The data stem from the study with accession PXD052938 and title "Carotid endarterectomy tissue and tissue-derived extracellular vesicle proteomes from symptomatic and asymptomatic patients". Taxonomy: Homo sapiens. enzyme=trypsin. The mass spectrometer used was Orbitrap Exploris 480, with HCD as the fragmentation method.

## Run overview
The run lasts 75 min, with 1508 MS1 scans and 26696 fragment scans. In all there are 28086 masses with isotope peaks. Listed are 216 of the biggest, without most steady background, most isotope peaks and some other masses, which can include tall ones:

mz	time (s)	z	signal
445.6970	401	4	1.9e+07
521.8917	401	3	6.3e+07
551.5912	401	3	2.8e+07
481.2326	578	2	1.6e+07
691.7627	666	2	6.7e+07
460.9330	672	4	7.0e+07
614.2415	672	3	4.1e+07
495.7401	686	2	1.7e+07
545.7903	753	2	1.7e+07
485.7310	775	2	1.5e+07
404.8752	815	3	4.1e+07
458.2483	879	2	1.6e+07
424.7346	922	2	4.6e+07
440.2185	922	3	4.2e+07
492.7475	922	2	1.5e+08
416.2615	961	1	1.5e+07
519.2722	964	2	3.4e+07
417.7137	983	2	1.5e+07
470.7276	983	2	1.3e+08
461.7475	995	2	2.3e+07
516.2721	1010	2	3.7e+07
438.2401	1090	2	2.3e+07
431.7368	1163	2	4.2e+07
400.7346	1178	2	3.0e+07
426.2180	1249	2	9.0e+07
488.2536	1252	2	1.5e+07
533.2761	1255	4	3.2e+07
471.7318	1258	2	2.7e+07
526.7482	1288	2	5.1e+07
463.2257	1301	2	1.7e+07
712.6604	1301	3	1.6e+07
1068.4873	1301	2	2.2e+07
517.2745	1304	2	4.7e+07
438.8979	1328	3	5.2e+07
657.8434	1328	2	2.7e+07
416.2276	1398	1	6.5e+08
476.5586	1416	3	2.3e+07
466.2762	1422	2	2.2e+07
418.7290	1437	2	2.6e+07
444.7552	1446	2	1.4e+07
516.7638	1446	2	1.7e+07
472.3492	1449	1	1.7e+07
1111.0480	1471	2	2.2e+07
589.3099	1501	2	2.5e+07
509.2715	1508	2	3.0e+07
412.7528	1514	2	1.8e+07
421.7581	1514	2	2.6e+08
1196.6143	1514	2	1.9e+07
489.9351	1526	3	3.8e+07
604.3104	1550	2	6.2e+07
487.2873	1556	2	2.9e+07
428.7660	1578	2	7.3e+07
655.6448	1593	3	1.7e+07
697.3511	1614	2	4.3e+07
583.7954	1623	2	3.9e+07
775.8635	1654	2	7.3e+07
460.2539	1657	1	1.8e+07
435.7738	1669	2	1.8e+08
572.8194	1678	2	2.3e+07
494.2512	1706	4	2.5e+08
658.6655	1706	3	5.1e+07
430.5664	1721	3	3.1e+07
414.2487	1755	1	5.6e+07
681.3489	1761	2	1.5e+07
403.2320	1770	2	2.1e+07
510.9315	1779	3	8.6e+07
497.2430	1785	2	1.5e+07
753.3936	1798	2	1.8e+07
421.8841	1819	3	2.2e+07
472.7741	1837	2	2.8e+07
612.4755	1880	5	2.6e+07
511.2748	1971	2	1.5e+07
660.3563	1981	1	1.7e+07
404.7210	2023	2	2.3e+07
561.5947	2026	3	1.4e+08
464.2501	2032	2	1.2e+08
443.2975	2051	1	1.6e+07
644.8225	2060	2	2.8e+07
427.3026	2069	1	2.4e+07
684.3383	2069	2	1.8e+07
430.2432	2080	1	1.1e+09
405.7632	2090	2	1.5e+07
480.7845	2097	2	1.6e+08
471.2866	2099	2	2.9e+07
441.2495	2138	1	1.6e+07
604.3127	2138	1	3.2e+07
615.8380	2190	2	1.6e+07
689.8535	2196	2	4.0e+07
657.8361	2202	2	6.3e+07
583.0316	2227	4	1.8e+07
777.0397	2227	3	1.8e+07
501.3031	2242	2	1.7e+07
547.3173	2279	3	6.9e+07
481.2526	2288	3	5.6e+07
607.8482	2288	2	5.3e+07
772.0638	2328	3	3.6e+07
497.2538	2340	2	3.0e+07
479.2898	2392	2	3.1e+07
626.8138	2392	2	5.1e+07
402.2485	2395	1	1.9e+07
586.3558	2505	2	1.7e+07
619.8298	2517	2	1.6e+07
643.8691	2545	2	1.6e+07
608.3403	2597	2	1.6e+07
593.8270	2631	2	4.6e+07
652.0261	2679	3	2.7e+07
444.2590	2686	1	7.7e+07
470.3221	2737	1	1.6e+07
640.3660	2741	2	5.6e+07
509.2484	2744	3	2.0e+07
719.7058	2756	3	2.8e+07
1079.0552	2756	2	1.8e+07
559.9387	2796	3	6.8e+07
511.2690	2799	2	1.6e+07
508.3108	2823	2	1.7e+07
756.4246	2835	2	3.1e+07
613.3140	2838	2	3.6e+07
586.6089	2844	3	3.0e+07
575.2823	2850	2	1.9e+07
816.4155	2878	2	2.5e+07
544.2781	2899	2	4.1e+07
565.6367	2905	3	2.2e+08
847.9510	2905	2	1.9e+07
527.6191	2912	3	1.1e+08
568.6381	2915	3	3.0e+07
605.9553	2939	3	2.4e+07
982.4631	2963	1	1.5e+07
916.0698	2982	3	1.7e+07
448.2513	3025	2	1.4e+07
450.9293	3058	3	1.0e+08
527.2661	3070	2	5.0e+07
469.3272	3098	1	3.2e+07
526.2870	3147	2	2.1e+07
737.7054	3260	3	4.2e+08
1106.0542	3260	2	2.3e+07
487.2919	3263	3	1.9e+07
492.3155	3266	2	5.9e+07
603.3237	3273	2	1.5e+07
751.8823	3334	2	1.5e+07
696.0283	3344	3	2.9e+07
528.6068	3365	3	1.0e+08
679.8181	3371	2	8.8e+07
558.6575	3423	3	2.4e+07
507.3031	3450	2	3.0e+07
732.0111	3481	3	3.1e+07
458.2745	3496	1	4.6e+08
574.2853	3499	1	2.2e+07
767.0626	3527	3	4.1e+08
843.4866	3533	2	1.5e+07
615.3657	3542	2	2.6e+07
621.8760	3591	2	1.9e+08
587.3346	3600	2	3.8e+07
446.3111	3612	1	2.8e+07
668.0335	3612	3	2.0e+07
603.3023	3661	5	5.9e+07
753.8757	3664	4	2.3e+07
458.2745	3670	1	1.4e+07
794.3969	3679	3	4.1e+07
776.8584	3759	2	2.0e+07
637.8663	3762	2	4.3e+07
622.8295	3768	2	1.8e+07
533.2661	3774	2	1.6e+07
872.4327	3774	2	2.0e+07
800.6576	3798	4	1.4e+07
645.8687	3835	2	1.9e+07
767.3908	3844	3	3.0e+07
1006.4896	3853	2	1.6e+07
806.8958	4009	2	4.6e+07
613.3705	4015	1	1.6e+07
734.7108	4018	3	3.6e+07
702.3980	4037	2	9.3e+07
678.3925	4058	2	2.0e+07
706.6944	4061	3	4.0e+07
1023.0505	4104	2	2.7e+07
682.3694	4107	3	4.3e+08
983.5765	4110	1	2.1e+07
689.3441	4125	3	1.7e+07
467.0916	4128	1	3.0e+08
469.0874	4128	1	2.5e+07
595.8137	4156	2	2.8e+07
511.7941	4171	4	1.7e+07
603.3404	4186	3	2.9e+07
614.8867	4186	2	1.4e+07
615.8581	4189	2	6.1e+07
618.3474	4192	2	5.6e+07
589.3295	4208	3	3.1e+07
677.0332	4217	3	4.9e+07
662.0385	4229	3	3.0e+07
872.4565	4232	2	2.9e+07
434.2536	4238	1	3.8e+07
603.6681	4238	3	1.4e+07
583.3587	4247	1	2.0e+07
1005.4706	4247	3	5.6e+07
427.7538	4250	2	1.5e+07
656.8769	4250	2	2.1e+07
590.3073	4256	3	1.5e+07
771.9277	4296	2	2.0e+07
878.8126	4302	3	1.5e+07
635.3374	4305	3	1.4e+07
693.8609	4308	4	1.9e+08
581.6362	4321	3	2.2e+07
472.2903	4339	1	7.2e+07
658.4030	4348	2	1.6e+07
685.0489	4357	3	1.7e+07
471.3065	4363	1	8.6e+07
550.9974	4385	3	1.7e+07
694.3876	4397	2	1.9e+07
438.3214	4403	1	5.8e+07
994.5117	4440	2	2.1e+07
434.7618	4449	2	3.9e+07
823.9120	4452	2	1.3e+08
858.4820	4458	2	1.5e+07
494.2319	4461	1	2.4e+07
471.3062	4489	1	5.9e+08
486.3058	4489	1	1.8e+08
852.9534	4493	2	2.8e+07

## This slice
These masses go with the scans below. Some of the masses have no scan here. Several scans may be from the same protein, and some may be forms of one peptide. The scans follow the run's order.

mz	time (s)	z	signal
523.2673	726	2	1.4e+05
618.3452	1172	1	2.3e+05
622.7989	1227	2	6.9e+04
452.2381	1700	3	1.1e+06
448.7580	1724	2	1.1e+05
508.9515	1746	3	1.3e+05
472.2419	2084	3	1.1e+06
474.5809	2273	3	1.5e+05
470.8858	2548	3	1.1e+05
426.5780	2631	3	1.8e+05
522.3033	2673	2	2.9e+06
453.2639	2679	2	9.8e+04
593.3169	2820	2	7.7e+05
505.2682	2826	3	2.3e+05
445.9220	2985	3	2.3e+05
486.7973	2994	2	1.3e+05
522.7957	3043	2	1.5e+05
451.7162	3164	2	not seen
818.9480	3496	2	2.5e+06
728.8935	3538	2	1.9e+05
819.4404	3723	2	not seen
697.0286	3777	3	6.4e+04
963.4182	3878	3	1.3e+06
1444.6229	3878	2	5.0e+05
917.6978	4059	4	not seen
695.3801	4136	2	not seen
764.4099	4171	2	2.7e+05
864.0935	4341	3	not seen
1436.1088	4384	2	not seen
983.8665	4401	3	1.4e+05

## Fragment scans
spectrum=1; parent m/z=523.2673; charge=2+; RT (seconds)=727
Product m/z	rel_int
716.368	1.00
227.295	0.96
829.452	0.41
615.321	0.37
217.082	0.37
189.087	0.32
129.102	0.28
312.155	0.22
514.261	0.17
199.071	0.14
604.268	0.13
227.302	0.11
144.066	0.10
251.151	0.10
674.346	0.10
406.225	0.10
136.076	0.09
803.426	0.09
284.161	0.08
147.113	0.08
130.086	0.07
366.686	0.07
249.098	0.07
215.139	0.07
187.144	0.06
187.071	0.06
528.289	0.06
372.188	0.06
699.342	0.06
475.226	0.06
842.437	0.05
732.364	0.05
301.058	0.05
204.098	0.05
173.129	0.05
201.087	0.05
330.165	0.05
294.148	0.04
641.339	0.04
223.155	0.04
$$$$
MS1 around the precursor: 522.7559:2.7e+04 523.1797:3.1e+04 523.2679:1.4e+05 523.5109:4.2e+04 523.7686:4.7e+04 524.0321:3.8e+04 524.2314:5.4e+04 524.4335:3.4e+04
Identified fragments: {"204.098": "y2 +QG", "372.188": "y4 +PA", "528.289": "y5 +R", "615.321": "y6 +S", "716.368": "y7 +T", "829.452": "y8 +L", "217.082": "b2 +DT", "330.165": "b3 +L", "674.346": "b6 +TSR", "842.437": "b8 +PA", "187.071": "y2-NH3", "699.342": "y7-NH3", "406.225": "y8-H2O++", "199.071": "b2-H2O", "312.155": "b3-H2O", "189.087": "a2", "514.261": "precursor-H2O++", "187.144": "internal TL-CO", "215.139": "internal TL"}
Potential peptides: {"DTLTSRPAQG": 0.99}

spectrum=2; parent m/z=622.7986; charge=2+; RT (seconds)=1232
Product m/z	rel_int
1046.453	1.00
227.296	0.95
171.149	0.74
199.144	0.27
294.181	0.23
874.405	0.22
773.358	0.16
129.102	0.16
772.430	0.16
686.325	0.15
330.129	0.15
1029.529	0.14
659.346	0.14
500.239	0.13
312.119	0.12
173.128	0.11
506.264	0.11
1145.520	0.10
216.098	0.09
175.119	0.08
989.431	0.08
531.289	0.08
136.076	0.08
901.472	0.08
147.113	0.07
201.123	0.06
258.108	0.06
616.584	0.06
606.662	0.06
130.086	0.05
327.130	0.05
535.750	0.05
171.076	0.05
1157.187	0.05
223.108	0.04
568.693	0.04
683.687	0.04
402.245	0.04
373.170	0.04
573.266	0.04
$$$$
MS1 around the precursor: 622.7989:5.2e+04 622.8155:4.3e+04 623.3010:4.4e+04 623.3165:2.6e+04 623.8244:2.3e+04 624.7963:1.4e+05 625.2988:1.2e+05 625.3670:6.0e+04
Identified fragments: {"175.119": "y1 +R", "686.325": "y5", "773.358": "y6 +S", "874.405": "y7 +T", "989.431": "y8 +D", "1046.453": "y9 +G", "1145.520": "y10 +V", "573.266": "y10++", "199.144": "b2 +VV", "171.149": "a2", "373.170": "internal VGDT", "136.076": "Imm-Y"}
Potential peptides: {"VVGDTSGYYQR": 0.99}

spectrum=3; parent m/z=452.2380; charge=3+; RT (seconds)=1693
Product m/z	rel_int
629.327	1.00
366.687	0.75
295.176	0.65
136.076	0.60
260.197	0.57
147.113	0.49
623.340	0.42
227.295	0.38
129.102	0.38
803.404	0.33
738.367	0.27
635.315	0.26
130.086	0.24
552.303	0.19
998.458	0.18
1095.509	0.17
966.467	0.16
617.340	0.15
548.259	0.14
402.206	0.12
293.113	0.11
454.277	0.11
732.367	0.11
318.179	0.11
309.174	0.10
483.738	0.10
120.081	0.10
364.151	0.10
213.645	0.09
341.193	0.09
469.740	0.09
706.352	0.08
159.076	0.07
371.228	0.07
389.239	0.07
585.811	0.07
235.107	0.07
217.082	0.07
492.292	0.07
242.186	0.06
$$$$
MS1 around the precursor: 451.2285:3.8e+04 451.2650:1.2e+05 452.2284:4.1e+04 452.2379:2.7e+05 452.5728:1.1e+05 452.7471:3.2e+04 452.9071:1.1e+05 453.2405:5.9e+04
Identified fragments: {"147.113": "y1 +K", "260.197": "y2 +L", "389.239": "y3 +E", "552.303": "y4 +Y", "623.340": "y5 +A", "738.367": "y6 +D", "585.811": "y9++ +RLY", "629.327": "y10++ +S", "341.193": "b3 +PSR", "454.277": "b4 +L", "617.340": "b5 +Y", "309.174": "b5++", "732.367": "b6 +D", "366.687": "b6++", "803.404": "b7 +A", "402.206": "b7++", "966.467": "b8 +Y", "483.738": "b8++", "1095.509": "b9 +E", "548.259": "b9++", "129.102": "y1-H2O", "130.086": "y1-NH3", "242.186": "y2-H2O", "371.228": "y3-H2O", "235.107": "internal AY", "293.113": "internal YE", "364.151": "internal AYE", "136.076": "Imm-Y"}
Potential peptides: {"PSRLYDAYELK": 0.99}

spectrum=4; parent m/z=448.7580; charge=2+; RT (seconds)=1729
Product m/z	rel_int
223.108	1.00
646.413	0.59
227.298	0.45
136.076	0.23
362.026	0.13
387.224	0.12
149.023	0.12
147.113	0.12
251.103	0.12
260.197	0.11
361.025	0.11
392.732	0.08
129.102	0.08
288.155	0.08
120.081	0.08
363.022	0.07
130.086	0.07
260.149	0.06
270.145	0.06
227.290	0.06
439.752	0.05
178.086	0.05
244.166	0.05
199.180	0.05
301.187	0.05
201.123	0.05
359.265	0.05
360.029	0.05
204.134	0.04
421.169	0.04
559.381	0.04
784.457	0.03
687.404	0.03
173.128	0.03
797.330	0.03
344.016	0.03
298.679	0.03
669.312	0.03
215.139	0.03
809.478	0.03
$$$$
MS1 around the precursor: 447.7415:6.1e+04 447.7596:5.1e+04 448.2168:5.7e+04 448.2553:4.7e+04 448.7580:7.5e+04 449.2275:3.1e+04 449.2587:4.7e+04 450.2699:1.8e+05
Identified fragments: {"147.113": "y1 +K", "260.197": "y2 +L", "359.265": "y3 +V", "559.381": "y5 +SI", "646.413": "y6 +S", "809.478": "y7 +Y", "251.103": "b2 +SY", "129.102": "y1-H2O", "130.086": "y1-NH3", "223.108": "a2", "439.752": "precursor-H2O++", "173.128": "internal SI-CO", "201.123": "internal SI", "270.145": "internal SSI-H2O", "288.155": "internal SSI", "387.224": "internal SSIV", "136.076": "Imm-Y"}
Potential peptides: {"SYSSIVLK": 0.99}

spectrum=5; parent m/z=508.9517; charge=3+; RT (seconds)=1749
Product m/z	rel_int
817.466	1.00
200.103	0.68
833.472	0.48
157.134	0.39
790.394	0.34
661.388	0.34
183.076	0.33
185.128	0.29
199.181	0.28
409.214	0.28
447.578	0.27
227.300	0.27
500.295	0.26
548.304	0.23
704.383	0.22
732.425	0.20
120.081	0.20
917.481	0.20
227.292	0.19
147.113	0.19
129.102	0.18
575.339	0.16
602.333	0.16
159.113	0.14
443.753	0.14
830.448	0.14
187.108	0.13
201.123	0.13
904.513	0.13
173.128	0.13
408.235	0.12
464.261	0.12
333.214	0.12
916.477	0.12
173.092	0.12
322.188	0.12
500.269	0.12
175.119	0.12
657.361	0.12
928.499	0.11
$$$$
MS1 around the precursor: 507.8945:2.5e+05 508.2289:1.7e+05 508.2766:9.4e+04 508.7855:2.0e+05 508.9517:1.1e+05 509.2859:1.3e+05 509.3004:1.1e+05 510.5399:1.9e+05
Identified fragments: {"175.119": "y1 +R", "602.333": "y10++", "447.578": "y11+++ +H", "185.128": "b2 +AL", "322.188": "b3 +H", "408.235": "y3-NH3", "157.134": "a2"}
Potential peptides: {"ALHVDLSHNLIHR": 0.90}
Looks chimeric with: LATALSLSNK, 2+, precursor 509.30. Ions: y1 147.113, y5 548.304, y6 661.388, y7 732.425, y8 833.472, y9 904.513

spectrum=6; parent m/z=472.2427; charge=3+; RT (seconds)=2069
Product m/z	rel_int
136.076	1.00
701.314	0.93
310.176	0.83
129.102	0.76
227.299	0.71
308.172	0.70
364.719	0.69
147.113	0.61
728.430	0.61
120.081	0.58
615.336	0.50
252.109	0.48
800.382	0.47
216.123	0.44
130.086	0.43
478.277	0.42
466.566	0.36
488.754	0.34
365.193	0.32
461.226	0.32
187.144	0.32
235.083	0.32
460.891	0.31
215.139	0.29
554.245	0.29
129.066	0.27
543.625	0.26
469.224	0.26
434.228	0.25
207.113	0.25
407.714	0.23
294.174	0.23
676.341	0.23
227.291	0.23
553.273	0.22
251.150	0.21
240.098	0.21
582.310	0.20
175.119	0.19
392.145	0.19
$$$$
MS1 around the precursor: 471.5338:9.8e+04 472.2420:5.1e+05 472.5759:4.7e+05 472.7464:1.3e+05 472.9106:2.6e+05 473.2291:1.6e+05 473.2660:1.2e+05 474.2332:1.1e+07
Identified fragments: {"147.113": "y1 +K", "310.176": "y2 +Y", "554.245": "y4 +DE", "701.314": "y5 +F", "800.382": "y6 +V", "469.224": "y7++ +H", "582.310": "y9++ +LL", "434.228": "y10+++ +H", "252.109": "b2 +NH", "365.193": "b3 +L", "478.277": "b4 +L", "615.336": "b5 +H", "308.172": "b5++", "488.754": "b8++ +VFD", "553.273": "b9++ +E", "129.102": "y1-H2O", "130.086": "y1-NH3", "235.083": "b2-NH3", "466.566": "precursor-NH3+++", "251.150": "internal HL", "392.145": "internal FDE", "120.081": "Imm-F", "136.076": "Imm-Y"}
Potential peptides: {"NHLLHVFDEYK": 0.99}

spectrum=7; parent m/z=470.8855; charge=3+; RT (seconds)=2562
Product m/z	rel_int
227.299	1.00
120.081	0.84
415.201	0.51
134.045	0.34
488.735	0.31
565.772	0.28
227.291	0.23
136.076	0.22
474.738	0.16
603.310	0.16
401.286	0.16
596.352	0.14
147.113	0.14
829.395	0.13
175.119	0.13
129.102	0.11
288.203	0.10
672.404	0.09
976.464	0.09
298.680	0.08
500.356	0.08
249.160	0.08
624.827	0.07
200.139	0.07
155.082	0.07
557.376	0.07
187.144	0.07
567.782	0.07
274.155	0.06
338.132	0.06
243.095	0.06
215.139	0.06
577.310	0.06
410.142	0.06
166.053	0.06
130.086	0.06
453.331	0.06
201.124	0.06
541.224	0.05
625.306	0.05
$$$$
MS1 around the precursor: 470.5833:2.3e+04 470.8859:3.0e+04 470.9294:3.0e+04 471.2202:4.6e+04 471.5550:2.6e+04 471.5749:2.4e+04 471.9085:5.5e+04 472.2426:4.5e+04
Identified fragments: {"134.045": "y1 +D", "338.132": "y3 +GF", "577.310": "b5", "829.395": "b7 +HD", "415.201": "b7++", "976.464": "b8 +F", "488.735": "b8++", "565.772": "b10++ +PG", "155.082": "internal PG", "201.124": "internal SI", "120.081": "Imm-F", "136.076": "Imm-Y"}
Potential peptides: {"YRGSIHDFPGFD": 0.99}

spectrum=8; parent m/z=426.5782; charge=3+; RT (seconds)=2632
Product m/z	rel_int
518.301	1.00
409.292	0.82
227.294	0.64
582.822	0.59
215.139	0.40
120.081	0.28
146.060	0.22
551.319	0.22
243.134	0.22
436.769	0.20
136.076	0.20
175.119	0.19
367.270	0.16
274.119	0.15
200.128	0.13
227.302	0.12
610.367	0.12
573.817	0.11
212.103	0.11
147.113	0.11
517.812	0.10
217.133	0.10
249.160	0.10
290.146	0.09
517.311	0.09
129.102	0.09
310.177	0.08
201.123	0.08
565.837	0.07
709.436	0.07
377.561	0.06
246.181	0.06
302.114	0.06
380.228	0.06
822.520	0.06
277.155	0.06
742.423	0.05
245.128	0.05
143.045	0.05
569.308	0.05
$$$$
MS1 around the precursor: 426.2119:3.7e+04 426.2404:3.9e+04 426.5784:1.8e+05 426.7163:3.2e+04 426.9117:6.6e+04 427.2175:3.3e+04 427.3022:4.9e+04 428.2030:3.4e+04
Identified fragments: {"175.119": "y1 +R", "290.146": "y2 +N(deam)", "380.228": "y6++", "436.769": "y7++ +L", "518.301": "y8++ +Y", "582.822": "y9++ +E", "243.134": "b2 +LE", "742.423": "y6-NH3", "573.817": "y9-H2O++", "215.139": "a2", "201.123": "internal LS", "249.160": "internal YL-CO", "277.155": "internal YL", "136.076": "Imm-Y"}
Potential peptides: {"LEYLLLSRN(deam)R": 0.99}

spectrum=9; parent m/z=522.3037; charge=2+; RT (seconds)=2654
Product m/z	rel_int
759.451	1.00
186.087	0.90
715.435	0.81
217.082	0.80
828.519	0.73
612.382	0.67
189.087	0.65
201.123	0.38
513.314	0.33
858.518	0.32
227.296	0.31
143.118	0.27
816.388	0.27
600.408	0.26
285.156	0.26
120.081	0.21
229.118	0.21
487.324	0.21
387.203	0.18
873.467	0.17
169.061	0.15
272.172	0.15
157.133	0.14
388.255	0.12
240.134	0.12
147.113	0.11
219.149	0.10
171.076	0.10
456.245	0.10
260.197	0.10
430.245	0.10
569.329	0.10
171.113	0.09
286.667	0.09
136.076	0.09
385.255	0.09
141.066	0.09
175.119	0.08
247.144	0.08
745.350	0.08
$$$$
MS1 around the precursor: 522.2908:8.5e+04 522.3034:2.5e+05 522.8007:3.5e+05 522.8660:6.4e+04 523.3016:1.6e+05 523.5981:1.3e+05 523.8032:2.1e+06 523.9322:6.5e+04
Identified fragments: {"175.119": "y1 +R", "272.172": "y2 +P", "385.255": "y3 +L", "513.314": "y4 +Q", "612.382": "y5 +V", "759.451": "y6 +F", "858.518": "y7 +V", "186.087": "b2 +AN", "285.156": "b3 +V", "169.061": "b2-NH3", "120.081": "Imm-F"}
Potential peptides: {"ANVFVQLPR": 0.99}

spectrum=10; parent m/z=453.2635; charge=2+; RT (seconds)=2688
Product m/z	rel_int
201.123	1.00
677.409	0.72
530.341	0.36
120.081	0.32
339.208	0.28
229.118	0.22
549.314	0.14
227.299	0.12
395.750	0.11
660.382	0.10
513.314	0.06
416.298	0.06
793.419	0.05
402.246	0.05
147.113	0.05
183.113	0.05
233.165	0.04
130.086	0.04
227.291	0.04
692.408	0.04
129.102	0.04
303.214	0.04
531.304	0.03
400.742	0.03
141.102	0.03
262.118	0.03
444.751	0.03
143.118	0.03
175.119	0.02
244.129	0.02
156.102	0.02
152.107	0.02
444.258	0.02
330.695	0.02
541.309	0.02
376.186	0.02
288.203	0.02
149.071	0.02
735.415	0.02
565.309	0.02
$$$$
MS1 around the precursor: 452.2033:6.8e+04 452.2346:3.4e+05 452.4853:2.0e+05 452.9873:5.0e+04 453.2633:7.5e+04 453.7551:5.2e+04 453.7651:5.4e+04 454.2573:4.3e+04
Identified fragments: {"147.113": "y1 +K", "303.214": "y2 +R", "416.298": "y3 +I", "530.341": "y4 +N", "677.409": "y5 +F", "339.208": "y5++", "395.750": "y6++ +L", "229.118": "b2 +DL", "376.186": "b3 +F", "129.102": "y1-H2O", "130.086": "y1-NH3", "513.314": "y4-NH3", "660.382": "y5-NH3", "330.695": "y5-NH3++", "201.123": "a2", "444.258": "precursor-H2O++", "444.751": "precursor-NH3++", "262.118": "internal FN", "531.304": "internal FNIR", "120.081": "Imm-F"}
Potential peptides: {"DLFNIRK": 0.99}

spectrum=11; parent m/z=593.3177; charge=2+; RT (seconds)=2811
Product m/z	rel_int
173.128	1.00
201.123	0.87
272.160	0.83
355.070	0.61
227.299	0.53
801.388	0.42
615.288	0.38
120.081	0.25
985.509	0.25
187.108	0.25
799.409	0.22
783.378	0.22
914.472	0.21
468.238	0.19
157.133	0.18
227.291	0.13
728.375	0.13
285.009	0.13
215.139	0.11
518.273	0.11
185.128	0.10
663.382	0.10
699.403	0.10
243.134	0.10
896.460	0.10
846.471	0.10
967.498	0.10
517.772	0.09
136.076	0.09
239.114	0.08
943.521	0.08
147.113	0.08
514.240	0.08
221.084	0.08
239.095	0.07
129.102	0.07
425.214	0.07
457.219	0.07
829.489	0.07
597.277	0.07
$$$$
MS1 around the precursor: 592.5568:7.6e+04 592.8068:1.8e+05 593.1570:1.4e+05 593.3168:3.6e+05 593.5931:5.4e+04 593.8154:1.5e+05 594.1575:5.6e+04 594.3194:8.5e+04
Identified fragments: {"187.108": "y2 +PA", "425.214": "y4 +HT", "801.388": "y8", "914.472": "y9 +L", "985.509": "y10 +A", "201.123": "b2 +SL", "272.160": "b3 +A", "783.378": "y8-H2O", "896.460": "y9-H2O", "967.498": "y10-H2O", "173.128": "a2", "157.133": "internal LA-CO", "185.128": "internal LA", "239.114": "internal HT", "457.219": "internal TFAH", "120.081": "Imm-F"}
Potential peptides: {"SLALGTFAHTPA": 0.85}

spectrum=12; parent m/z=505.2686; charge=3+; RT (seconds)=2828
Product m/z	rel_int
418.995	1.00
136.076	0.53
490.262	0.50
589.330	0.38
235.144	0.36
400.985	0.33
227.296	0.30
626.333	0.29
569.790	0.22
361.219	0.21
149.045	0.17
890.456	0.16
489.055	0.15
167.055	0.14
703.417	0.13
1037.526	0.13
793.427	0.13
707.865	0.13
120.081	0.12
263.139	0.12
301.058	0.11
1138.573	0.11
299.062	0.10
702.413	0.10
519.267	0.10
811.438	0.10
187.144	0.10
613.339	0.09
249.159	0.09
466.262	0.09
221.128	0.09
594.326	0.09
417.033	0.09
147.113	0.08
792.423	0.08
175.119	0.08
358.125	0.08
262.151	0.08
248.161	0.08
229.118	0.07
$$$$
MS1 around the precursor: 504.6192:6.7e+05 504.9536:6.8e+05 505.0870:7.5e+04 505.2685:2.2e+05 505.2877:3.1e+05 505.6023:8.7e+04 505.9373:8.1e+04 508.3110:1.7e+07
Identified fragments: {"147.113": "y1 +K", "248.161": "y2 +T", "890.456": "y7", "1037.526": "y8 +F", "519.267": "y8++", "1138.573": "y9 +T", "569.790": "y9++", "626.333": "y10++ +L", "707.865": "y11++ +Y", "263.139": "b2 +VY", "235.144": "a2", "120.081": "Imm-F", "136.076": "Imm-Y"}
Potential peptides: {"VYLTFDELRETK": 0.99}
Looks chimeric with: VPQVSTPTLVEVSR, 3+, precursor 504.62. Ions: y1 175.119, y2 262.151, y3 361.219, y4 490.262, y5 589.330, y6 702.413

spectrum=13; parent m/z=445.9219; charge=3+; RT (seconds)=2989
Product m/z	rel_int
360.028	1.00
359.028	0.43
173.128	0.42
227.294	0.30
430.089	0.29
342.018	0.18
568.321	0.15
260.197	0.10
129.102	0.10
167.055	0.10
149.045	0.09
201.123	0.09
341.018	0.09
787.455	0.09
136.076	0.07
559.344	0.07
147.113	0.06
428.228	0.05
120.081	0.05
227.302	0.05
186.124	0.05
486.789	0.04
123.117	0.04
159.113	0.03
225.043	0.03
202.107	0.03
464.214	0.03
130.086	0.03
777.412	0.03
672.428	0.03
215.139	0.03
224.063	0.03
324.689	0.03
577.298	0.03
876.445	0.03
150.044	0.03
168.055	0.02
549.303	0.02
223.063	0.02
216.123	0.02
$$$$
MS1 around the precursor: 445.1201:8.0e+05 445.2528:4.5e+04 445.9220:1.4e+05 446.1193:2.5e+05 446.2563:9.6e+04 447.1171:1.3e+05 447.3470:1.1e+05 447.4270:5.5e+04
Identified fragments: {"147.113": "y1 +K", "260.197": "y2 +L", "559.344": "y5 +IAD", "672.428": "y6 +L", "787.455": "y7 +D", "486.789": "y9++ +GK", "568.321": "y10++ +Y", "201.123": "b2 +SL", "549.303": "b5 +YGK", "777.412": "b7 +DL", "129.102": "y1-H2O", "130.086": "y1-NH3", "173.128": "a2", "464.214": "internal YGKD", "136.076": "Imm-Y"}
Potential peptides: {"SLYGKDLIADLK": 0.99}

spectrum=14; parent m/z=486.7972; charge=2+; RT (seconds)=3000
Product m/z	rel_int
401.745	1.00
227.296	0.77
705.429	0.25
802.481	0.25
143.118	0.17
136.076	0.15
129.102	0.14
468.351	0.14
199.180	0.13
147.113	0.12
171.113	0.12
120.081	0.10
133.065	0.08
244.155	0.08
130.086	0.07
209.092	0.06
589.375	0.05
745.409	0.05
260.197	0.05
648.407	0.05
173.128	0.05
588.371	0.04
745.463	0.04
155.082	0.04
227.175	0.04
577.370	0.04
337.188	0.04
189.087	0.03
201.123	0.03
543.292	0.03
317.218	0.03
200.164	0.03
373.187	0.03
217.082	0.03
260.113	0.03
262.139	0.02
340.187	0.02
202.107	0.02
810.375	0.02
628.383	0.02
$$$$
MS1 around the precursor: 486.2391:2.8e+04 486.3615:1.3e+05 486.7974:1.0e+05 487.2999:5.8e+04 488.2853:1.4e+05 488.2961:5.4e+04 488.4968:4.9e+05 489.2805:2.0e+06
Identified fragments: {"147.113": "y1 +K", "260.197": "y2 +L", "317.218": "y3 +G", "577.370": "y5 +FL", "648.407": "y6 +A", "705.429": "y7 +G", "802.481": "y8 +P", "401.745": "y8++", "171.113": "b2 +VA", "543.292": "b6", "129.102": "y1-H2O", "130.086": "y1-NH3", "143.118": "a2", "155.082": "internal PG", "373.187": "internal PGAF", "120.081": "Imm-F"}
Potential peptides: {"VAPGAFLGLK": 0.99}

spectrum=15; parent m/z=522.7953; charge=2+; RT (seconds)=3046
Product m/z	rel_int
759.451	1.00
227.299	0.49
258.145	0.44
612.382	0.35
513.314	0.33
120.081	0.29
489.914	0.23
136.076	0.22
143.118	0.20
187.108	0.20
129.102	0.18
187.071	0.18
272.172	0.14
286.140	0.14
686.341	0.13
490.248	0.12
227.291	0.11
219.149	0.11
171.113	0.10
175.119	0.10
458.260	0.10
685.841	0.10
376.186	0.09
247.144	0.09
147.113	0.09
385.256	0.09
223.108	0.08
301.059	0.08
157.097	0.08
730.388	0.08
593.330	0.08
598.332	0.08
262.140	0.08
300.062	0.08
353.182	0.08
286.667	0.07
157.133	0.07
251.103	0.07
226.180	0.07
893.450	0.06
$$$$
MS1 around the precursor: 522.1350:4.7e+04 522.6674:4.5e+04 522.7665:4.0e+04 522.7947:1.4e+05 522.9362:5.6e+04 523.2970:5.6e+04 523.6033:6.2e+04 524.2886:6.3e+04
Compared with scan 9, the neutral mass is about 0.98 Da heavier. Recurring here: scan 9's y1, y2, y3, y4, y5 and y6. Moved by the same mass: that scan's b2 to 187.071, b3 to 286.140.
Identified fragments: {"175.119": "y1 +R", "272.172": "y2 +P", "385.256": "y3 +L", "513.314": "y4 +Q", "612.382": "y5 +V", "759.451": "y6 +F", "187.071": "b2 +AN(deam)", "286.140": "b3 +V", "258.145": "a3", "219.149": "internal VF-CO", "247.144": "internal VF", "120.081": "Imm-F"}
Potential peptides: {"AN(deam)VFVQLPR": 0.98}

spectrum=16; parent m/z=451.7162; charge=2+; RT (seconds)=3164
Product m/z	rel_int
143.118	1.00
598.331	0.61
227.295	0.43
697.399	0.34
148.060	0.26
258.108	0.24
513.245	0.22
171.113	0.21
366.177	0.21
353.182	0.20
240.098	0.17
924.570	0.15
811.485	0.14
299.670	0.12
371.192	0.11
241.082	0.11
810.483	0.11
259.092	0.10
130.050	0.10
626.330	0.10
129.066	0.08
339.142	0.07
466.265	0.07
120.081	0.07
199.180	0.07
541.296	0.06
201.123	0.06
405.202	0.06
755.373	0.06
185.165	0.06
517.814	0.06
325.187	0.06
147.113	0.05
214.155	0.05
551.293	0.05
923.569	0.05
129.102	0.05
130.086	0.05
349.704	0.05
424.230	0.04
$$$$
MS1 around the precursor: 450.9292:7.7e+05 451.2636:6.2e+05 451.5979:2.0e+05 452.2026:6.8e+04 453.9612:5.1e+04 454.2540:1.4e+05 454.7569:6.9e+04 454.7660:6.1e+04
Identified fragments: {"148.060": "y1 +E", "366.177": "b3 +DLH", "513.245": "b4 +F", "626.330": "b5 +L", "755.373": "b6 +E", "130.050": "y1-H2O", "259.092": "y2-H2O", "201.123": "a2", "598.331": "a5", "120.081": "Imm-F"}
Potential peptides: {"DLHFLEE": 0.95}

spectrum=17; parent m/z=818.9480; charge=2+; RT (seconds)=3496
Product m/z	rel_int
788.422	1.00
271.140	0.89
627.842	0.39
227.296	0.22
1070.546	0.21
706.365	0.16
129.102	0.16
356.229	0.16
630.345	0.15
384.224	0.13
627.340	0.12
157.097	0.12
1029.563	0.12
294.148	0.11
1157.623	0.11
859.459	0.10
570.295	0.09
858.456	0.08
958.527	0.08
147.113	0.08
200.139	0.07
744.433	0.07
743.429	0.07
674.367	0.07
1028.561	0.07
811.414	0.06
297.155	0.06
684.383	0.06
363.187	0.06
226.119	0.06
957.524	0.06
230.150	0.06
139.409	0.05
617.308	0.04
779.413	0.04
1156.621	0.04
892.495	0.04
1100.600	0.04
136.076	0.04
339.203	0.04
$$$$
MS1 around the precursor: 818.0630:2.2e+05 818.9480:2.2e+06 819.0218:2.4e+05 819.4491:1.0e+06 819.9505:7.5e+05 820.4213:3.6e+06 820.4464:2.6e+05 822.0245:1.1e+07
Identified fragments: {"147.113": "y1 +K", "363.187": "y3 +SE", "630.345": "y6 +PAV", "743.429": "y7 +L", "858.456": "y8 +D", "957.524": "y9 +V", "1028.561": "y10 +A", "1156.621": "y12 +GA", "627.340": "y13++ +P", "157.097": "b2 +GV", "271.140": "b3 +N", "384.224": "b4 +L", "570.295": "y12-NH3++", "1157.623": "b13-H2O", "129.102": "a2", "356.229": "a4", "226.119": "internal PGA", "297.155": "internal PGAA", "339.203": "internal LPGA"}
Potential peptides: {"GVNLPGAAVDLPAVSEK": 0.99}

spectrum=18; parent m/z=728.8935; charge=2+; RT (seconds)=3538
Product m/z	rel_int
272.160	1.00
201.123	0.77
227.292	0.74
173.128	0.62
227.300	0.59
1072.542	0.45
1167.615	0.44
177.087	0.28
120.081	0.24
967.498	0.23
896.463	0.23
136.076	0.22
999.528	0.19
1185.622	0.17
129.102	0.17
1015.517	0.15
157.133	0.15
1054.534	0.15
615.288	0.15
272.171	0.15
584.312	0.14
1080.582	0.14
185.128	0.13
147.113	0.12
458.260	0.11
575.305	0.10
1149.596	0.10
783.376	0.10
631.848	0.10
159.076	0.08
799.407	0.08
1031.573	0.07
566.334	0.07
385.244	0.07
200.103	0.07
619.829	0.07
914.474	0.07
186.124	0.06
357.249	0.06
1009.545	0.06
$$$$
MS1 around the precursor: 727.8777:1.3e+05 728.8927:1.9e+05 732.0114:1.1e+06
Compared with scan 11, the neutral mass is about 271.15 Da heavier. Shared peaks include scan 11's b2 and b3. Shifted by that mass: scan 11's y2 to 458.260 (y5 here), y8 to 1072.542 (y11 here), y9 to 1185.622 (y12 here).
Identified fragments: {"177.087": "y2 +AS", "458.260": "y5 +PAL", "914.474": "y9", "1015.517": "y10 +T", "1072.542": "y11 +G", "1185.622": "y12 +L", "201.123": "b2 +SL", "272.160": "b3 +A", "385.244": "b4 +L", "999.528": "b10", "1167.615": "b12 +PA", "584.312": "b12++", "159.076": "y2-H2O", "896.463": "y9-H2O", "1054.534": "y11-H2O", "619.829": "y13-H2O++", "1149.596": "b12-H2O", "575.305": "b12-H2O++", "631.848": "b13-H2O++", "173.128": "a2", "357.249": "a4", "157.133": "internal LA-CO", "185.128": "internal LA", "120.081": "Imm-F"}
Potential peptides: {"SLALGTFAHTPALAS": 0.99}

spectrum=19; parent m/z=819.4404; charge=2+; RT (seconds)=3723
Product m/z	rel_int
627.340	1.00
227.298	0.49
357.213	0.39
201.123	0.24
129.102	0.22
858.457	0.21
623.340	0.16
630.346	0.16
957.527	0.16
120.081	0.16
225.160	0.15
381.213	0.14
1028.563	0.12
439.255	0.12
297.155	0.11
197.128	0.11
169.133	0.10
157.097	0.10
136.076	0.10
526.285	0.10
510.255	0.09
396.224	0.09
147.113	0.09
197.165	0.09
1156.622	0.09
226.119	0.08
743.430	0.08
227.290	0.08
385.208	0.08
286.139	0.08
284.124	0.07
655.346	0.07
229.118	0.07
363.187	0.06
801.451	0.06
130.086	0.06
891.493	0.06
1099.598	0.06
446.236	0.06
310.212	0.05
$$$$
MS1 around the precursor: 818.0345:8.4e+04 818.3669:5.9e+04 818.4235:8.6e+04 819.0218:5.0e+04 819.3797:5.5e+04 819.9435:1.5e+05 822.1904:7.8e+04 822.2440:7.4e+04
Against scan 17, this peptide measures about 0.98 Da heavier. Recurring here: that scan's y3, y6, y7, y8, y9, y10, y12 and y13++. Moved by the same mass: that scan's b4 to 385.208.
Identified fragments: {"147.113": "y1 +K", "363.187": "y3 +SE", "630.346": "y6 +PAV", "743.430": "y7 +L", "858.457": "y8 +D", "957.527": "y9 +V", "1028.563": "y10 +A", "1099.598": "y11 +A", "1156.622": "y12 +G", "627.340": "y13++ +P", "157.097": "b2 +GV", "385.208": "b4 +N(deam)L", "130.086": "y1-NH3", "129.102": "a2", "357.213": "a4", "201.123": "internal N(deam)L-CO", "226.119": "internal PGA", "229.118": "internal N(deam)L", "286.139": "internal AVD", "297.155": "internal PGAA", "396.224": "internal PGAAV"}
Potential peptides: {"GVN(deam)LPGAAVDLPAVSEK": 0.98}

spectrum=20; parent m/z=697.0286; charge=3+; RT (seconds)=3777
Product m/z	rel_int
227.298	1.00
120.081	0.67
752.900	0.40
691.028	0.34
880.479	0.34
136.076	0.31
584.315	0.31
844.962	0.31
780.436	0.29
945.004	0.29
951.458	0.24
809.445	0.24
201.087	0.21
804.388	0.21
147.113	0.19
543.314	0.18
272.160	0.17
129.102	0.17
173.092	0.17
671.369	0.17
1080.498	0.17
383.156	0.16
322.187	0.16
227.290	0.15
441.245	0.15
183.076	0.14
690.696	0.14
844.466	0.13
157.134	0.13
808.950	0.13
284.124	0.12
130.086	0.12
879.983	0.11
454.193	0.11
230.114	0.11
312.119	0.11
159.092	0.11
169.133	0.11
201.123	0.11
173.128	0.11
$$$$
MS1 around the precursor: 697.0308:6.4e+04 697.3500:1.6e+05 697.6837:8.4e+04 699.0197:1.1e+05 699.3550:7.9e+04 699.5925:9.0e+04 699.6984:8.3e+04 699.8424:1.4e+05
Identified fragments: {"671.369": "y10++", "752.900": "y11++ +Y", "809.445": "y12++ +I", "844.962": "y13++ +A", "880.479": "y14++ +A", "945.004": "y15++ +E", "201.087": "b2 +EA", "183.076": "b2-H2O", "312.119": "b3-H2O", "383.156": "b4-H2O", "454.193": "b5-H2O", "173.092": "a2", "691.028": "precursor-H2O+++", "120.081": "Imm-F", "136.076": "Imm-Y"}
Potential peptides: {"EAEAAIYHLQ(deam)LFEELRR": 0.80}

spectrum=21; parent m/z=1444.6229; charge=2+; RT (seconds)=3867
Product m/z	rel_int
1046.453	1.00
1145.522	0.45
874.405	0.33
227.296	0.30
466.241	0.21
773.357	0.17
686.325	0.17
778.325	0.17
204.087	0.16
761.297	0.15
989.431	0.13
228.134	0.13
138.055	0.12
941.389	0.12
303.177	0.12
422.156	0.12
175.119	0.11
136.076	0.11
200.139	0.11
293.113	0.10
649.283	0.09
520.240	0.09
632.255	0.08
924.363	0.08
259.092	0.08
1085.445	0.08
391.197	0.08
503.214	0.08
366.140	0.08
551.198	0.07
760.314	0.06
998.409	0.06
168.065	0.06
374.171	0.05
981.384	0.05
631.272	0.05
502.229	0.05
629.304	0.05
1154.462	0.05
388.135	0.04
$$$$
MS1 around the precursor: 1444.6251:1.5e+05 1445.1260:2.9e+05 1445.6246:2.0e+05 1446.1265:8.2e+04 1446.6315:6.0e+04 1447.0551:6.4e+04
Against scan 2, this peptide measures about 1643.65 Da heavier. Recurring here: scan 2's y1, y5, y6, y7, y8, y9 and y10.
Identified fragments: {"175.119": "y1 +R", "303.177": "y2 +Q", "466.241": "y3 +Y", "629.304": "y4 +Y", "686.325": "y5 +G", "773.357": "y6 +S", "874.405": "y7 +T", "989.431": "y8 +D", "1046.453": "y9 +G", "1145.522": "y10 +V", "228.134": "b2 +QV", "391.197": "b3 +Y", "520.240": "b4 +E", "649.283": "b5 +E", "778.325": "b6 +E", "941.389": "b7 +Y", "998.409": "b8 +G", "1085.445": "b9 +S", "374.171": "b3-NH3", "502.229": "b4-H2O", "503.214": "b4-NH3", "631.272": "b5-H2O", "632.255": "b5-NH3", "760.314": "b6-H2O", "761.297": "b6-NH3", "924.363": "b7-NH3", "981.384": "b8-NH3", "1154.462": "b10-H2O", "200.139": "a2", "259.092": "internal EE", "293.113": "internal YE", "388.135": "internal EEE", "422.156": "internal YEE", "551.198": "internal YEEE", "136.076": "Imm-Y"}
Potential peptides: {"QVYEEEYGSSLEDDVVGDTSGYYQR": 0.99}

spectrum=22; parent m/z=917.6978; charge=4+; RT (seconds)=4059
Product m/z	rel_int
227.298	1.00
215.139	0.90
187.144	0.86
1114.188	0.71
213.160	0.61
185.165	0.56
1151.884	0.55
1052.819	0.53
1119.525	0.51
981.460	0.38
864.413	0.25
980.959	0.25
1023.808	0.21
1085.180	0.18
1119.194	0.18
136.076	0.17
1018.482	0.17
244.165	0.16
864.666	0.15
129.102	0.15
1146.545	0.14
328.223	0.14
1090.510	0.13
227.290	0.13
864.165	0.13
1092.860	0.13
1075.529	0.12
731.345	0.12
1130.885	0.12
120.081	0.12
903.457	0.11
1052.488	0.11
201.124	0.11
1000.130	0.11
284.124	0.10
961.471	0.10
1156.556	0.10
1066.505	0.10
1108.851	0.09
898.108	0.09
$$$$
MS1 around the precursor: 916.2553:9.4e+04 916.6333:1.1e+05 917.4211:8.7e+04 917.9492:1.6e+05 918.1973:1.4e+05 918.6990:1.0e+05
Identified fragments: {"1052.488": "y9", "903.457": "y16++", "1018.482": "y18++ +DD", "1156.556": "y20++ +YL", "1000.130": "y27+++", "1023.808": "y28+++ +A", "1052.819": "y29+++ +S", "1090.510": "y30+++ +L", "1119.525": "y31+++ +S", "864.666": "y32++++ +V", "213.160": "b2 +VL", "129.102": "y1-H2O", "1066.505": "y19-NH3++", "185.165": "a2", "136.076": "Imm-Y"}
Potential peptides: {"VLVSLSAGGRDEGN(deam)YLDDALVRQDAQDLYEAGEK": 0.35}

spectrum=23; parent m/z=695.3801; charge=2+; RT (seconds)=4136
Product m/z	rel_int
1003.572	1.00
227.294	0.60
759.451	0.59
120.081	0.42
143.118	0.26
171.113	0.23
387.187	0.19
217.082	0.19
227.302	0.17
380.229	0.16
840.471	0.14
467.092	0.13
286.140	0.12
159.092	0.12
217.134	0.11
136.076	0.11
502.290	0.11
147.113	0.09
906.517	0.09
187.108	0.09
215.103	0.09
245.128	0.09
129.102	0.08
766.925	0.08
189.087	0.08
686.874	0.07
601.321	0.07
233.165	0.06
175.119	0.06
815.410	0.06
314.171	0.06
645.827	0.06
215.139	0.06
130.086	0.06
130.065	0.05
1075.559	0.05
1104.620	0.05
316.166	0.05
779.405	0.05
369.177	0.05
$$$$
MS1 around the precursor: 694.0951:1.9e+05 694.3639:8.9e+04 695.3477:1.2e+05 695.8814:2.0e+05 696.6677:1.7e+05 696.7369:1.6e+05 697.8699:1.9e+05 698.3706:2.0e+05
Identified fragments: {"175.119": "y1 +R", "759.451": "y7", "380.229": "y7++", "906.517": "y8 +F", "1003.572": "y9 +P", "502.290": "y9++", "1104.620": "y10 +T", "171.113": "b2 +AV", "286.140": "b3 +D", "387.187": "b4 +T", "601.321": "y11-H2O++", "369.177": "b4-H2O", "143.118": "a2", "187.108": "internal VD-CO", "189.087": "internal DT-CO", "215.103": "internal VD", "217.082": "internal DT", "217.134": "internal PF-CO", "245.128": "internal PF", "316.166": "internal FPA", "120.081": "Imm-F"}
Potential peptides: {"AVDTPFPAGIFVR": 0.99}

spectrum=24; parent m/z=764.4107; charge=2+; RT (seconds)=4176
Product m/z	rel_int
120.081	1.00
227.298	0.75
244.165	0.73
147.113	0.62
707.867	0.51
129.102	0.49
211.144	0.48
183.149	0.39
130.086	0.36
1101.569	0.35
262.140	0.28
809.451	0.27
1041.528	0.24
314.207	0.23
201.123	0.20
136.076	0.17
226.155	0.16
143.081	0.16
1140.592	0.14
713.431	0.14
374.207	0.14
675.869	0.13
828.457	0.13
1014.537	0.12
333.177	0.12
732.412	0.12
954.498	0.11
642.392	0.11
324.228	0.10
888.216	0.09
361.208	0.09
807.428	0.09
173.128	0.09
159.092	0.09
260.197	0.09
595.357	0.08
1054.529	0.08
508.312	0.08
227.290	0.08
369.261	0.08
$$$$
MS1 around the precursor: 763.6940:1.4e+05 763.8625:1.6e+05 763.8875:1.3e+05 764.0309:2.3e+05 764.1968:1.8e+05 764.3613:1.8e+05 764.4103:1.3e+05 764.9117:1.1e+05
Identified fragments: {"147.113": "y1 +K", "262.140": "y2 +D", "361.208": "y3 +V", "807.428": "y7", "954.498": "y8 +F", "1041.528": "y9 +S", "707.867": "y12++ +PLY", "211.144": "b2 +IP", "324.228": "b3 +L", "1054.529": "b9", "129.102": "y1-H2O", "130.086": "y1-NH3", "1140.592": "y10-CH4SO", "675.869": "y12-CH4SO++", "183.149": "a2", "732.412": "precursor-CH4SO++", "374.207": "internal PLY", "120.081": "Imm-F", "136.076": "Imm-Y"}
Potential peptides: {"IPLYSFSM(ox)VLVDK": 0.99}

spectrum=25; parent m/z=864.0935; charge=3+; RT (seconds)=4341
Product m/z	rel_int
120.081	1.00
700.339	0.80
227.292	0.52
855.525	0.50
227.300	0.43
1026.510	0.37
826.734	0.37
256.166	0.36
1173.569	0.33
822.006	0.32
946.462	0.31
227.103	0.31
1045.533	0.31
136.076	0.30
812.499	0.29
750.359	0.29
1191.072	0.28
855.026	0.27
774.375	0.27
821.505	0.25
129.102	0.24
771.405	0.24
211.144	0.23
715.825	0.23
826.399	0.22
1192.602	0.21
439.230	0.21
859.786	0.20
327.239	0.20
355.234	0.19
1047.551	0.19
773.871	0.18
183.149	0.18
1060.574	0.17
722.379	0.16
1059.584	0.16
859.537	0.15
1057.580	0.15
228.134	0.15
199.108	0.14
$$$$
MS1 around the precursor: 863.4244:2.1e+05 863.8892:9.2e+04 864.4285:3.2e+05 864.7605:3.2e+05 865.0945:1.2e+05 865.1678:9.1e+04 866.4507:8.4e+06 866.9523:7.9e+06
Identified fragments: {"771.405": "y6", "1047.551": "y8 +YL", "722.379": "y12++", "826.399": "y21+++", "211.144": "b2 +IP", "129.102": "y1-H2O", "183.149": "a2", "120.081": "Imm-F", "136.076": "Imm-Y", "826.734": "y21+++ 13C"}
Potential peptides: {"IPGYVFGHM(ox)EPGLEYLYLSFNK": 0.60}

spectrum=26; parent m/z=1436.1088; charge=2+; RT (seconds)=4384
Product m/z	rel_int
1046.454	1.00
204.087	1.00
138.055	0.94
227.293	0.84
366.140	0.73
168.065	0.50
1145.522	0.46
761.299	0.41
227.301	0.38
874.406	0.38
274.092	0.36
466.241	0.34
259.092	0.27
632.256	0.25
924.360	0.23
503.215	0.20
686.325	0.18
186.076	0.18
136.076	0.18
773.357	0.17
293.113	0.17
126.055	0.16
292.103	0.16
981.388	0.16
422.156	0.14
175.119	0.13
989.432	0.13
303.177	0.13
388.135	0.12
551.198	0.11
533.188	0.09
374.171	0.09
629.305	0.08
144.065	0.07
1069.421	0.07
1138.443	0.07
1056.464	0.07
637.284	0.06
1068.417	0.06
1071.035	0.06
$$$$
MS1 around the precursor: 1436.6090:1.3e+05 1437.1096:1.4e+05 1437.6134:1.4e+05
Compared with scan 21, the neutral mass is about 17.03 Da lighter. Shared peaks include scan 21's y3, y4, y5, y6, y7, y8, y9 and y10. Shifted by that mass: scan 21's b3 to 374.171, b4 to 503.215, b5 to 632.256, b6 to 761.299, b7 to 924.360.
Identified fragments: {"175.119": "y1 +R", "303.177": "y2 +Q", "466.241": "y3 +Y", "629.305": "y4 +Y", "686.325": "y5 +G", "773.357": "y6 +S", "874.406": "y7 +T", "989.432": "y8 +D", "1046.454": "y9 +G", "1145.522": "y10 +V", "374.171": "b3 +(pyro)-QVY", "503.215": "b4 +E", "632.256": "b5 +E", "761.299": "b6 +E", "924.360": "b7 +Y", "981.388": "b8 +G", "1068.417": "b9 +S", "259.092": "internal EE", "293.113": "internal YE", "388.135": "internal EEE", "422.156": "internal YEE", "551.198": "internal YEEE", "136.076": "Imm-Y", "1069.421": "b9 13C"}
Potential peptides: {"(pyro)-QVYEEEYGSSLEDDVVGDTSGYYQR": 0.99}

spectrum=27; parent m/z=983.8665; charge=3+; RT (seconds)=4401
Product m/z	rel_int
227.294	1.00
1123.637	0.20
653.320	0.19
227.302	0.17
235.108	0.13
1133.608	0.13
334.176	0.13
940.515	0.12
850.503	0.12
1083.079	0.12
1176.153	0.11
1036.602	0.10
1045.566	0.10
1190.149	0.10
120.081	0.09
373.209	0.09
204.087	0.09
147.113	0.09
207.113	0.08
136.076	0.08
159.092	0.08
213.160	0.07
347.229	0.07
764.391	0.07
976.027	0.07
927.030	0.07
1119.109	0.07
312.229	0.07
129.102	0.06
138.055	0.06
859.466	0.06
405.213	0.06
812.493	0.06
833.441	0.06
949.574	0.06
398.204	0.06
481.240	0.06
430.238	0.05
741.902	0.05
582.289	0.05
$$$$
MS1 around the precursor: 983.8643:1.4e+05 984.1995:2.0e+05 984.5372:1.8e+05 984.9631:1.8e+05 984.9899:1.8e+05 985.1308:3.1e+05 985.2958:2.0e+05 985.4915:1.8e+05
Identified fragments: {"147.113": "y1 +K", "347.229": "y3 +TV", "850.503": "y7", "949.574": "y8 +V", "1036.602": "y9 +S", "1123.637": "y10 +S", "1119.109": "y20++", "764.391": "b14++", "129.102": "y1-H2O", "582.289": "b6-H2O", "373.209": "internal VSSV", "136.076": "Imm-Y"}
Potential peptides: {"AVDQSVLLM(ox)KPEAELSVSSVYNLLTVK": 0.90}

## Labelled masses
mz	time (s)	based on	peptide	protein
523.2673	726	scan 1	DTLTSRPAQG	FN1
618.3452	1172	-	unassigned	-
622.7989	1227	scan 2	VVGDTSGYYQR	ANXA5
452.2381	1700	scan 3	PSRLYDAYELK	ANXA5
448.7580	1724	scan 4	SYSSIVLK	ECM2
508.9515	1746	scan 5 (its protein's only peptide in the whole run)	ALHVDLSHNLIHR	TSKU (rests on one peptide)
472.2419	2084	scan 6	NHLLHVFDEYK	ANXA4
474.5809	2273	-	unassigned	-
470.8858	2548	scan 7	YRGSIHDFPGFD	ANXA6
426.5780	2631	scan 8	LEYLLLSRN(deam)R	IGFALS
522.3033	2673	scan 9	ANVFVQLPR	IGFALS
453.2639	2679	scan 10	DLFNIRK	ANXA5
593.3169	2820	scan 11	SLALGTFAHTPA	IGFALS
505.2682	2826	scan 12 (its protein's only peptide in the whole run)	VYLTFDELRETK	SEMA3C (rests on one peptide)
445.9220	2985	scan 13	SLYGKDLIADLK	ANXA6
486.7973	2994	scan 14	VAPGAFLGLK	IGFALS
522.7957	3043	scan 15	AN(deam)VFVQLPR	IGFALS
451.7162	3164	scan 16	DLHFLEE	IGFALS
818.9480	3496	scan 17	GVNLPGAAVDLPAVSEK	PKM
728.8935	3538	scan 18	SLALGTFAHTPALAS	IGFALS
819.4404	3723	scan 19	GVN(deam)LPGAAVDLPAVSEK	PKM
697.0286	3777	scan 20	EAEAAIYHLQ(deam)LFEELRR (uncertain)	PKM, if the peptide is right
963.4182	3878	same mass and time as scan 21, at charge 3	QVYEEEYGSSLEDDVVGDTSGYYQR	ANXA5
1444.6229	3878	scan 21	QVYEEEYGSSLEDDVVGDTSGYYQR	ANXA5
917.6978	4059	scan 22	VLVSLSAGGRDEGN(deam)YLDDALVRQDAQDLYEAGEK (only a guess)	ANXA4, if the peptide is right
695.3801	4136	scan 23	AVDTPFPAGIFVR	RARRES2
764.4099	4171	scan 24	IPLYSFSM(ox)VLVDK	SRPX
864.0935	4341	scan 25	IPGYVFGHM(ox)EPGLEYLYLSFNK (uncertain)	ECM2, if the peptide is right
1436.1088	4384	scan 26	(pyro)-QVYEEEYGSSLEDDVVGDTSGYYQR	ANXA5
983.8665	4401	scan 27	AVDQSVLLM(ox)KPEAELSVSSVYNLLTVK	PZP

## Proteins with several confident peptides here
- Scans 2, 3, 10, 21 and 26: 4 peptides of Annexin A5 (ANXA5, P08758). These scans cover residues 87-97, 127-151 and 280-286 of its 320 residues.
- Scans 7 and 13: 2 peptides of Annexin A6 (ANXA6, P08133). These scans cover residues 10-21 and 64-75 of its 673 residues.
- Scans 8, 9, 11, 14, 15, 16 and 18: 6 peptides of Insulin-like growth factor-binding protein complex acid labile subunit (IGFALS, P35858). These scans cover residues 136-150, 235-243, 257-266, 312-318 and 460-469 of its 605 residues.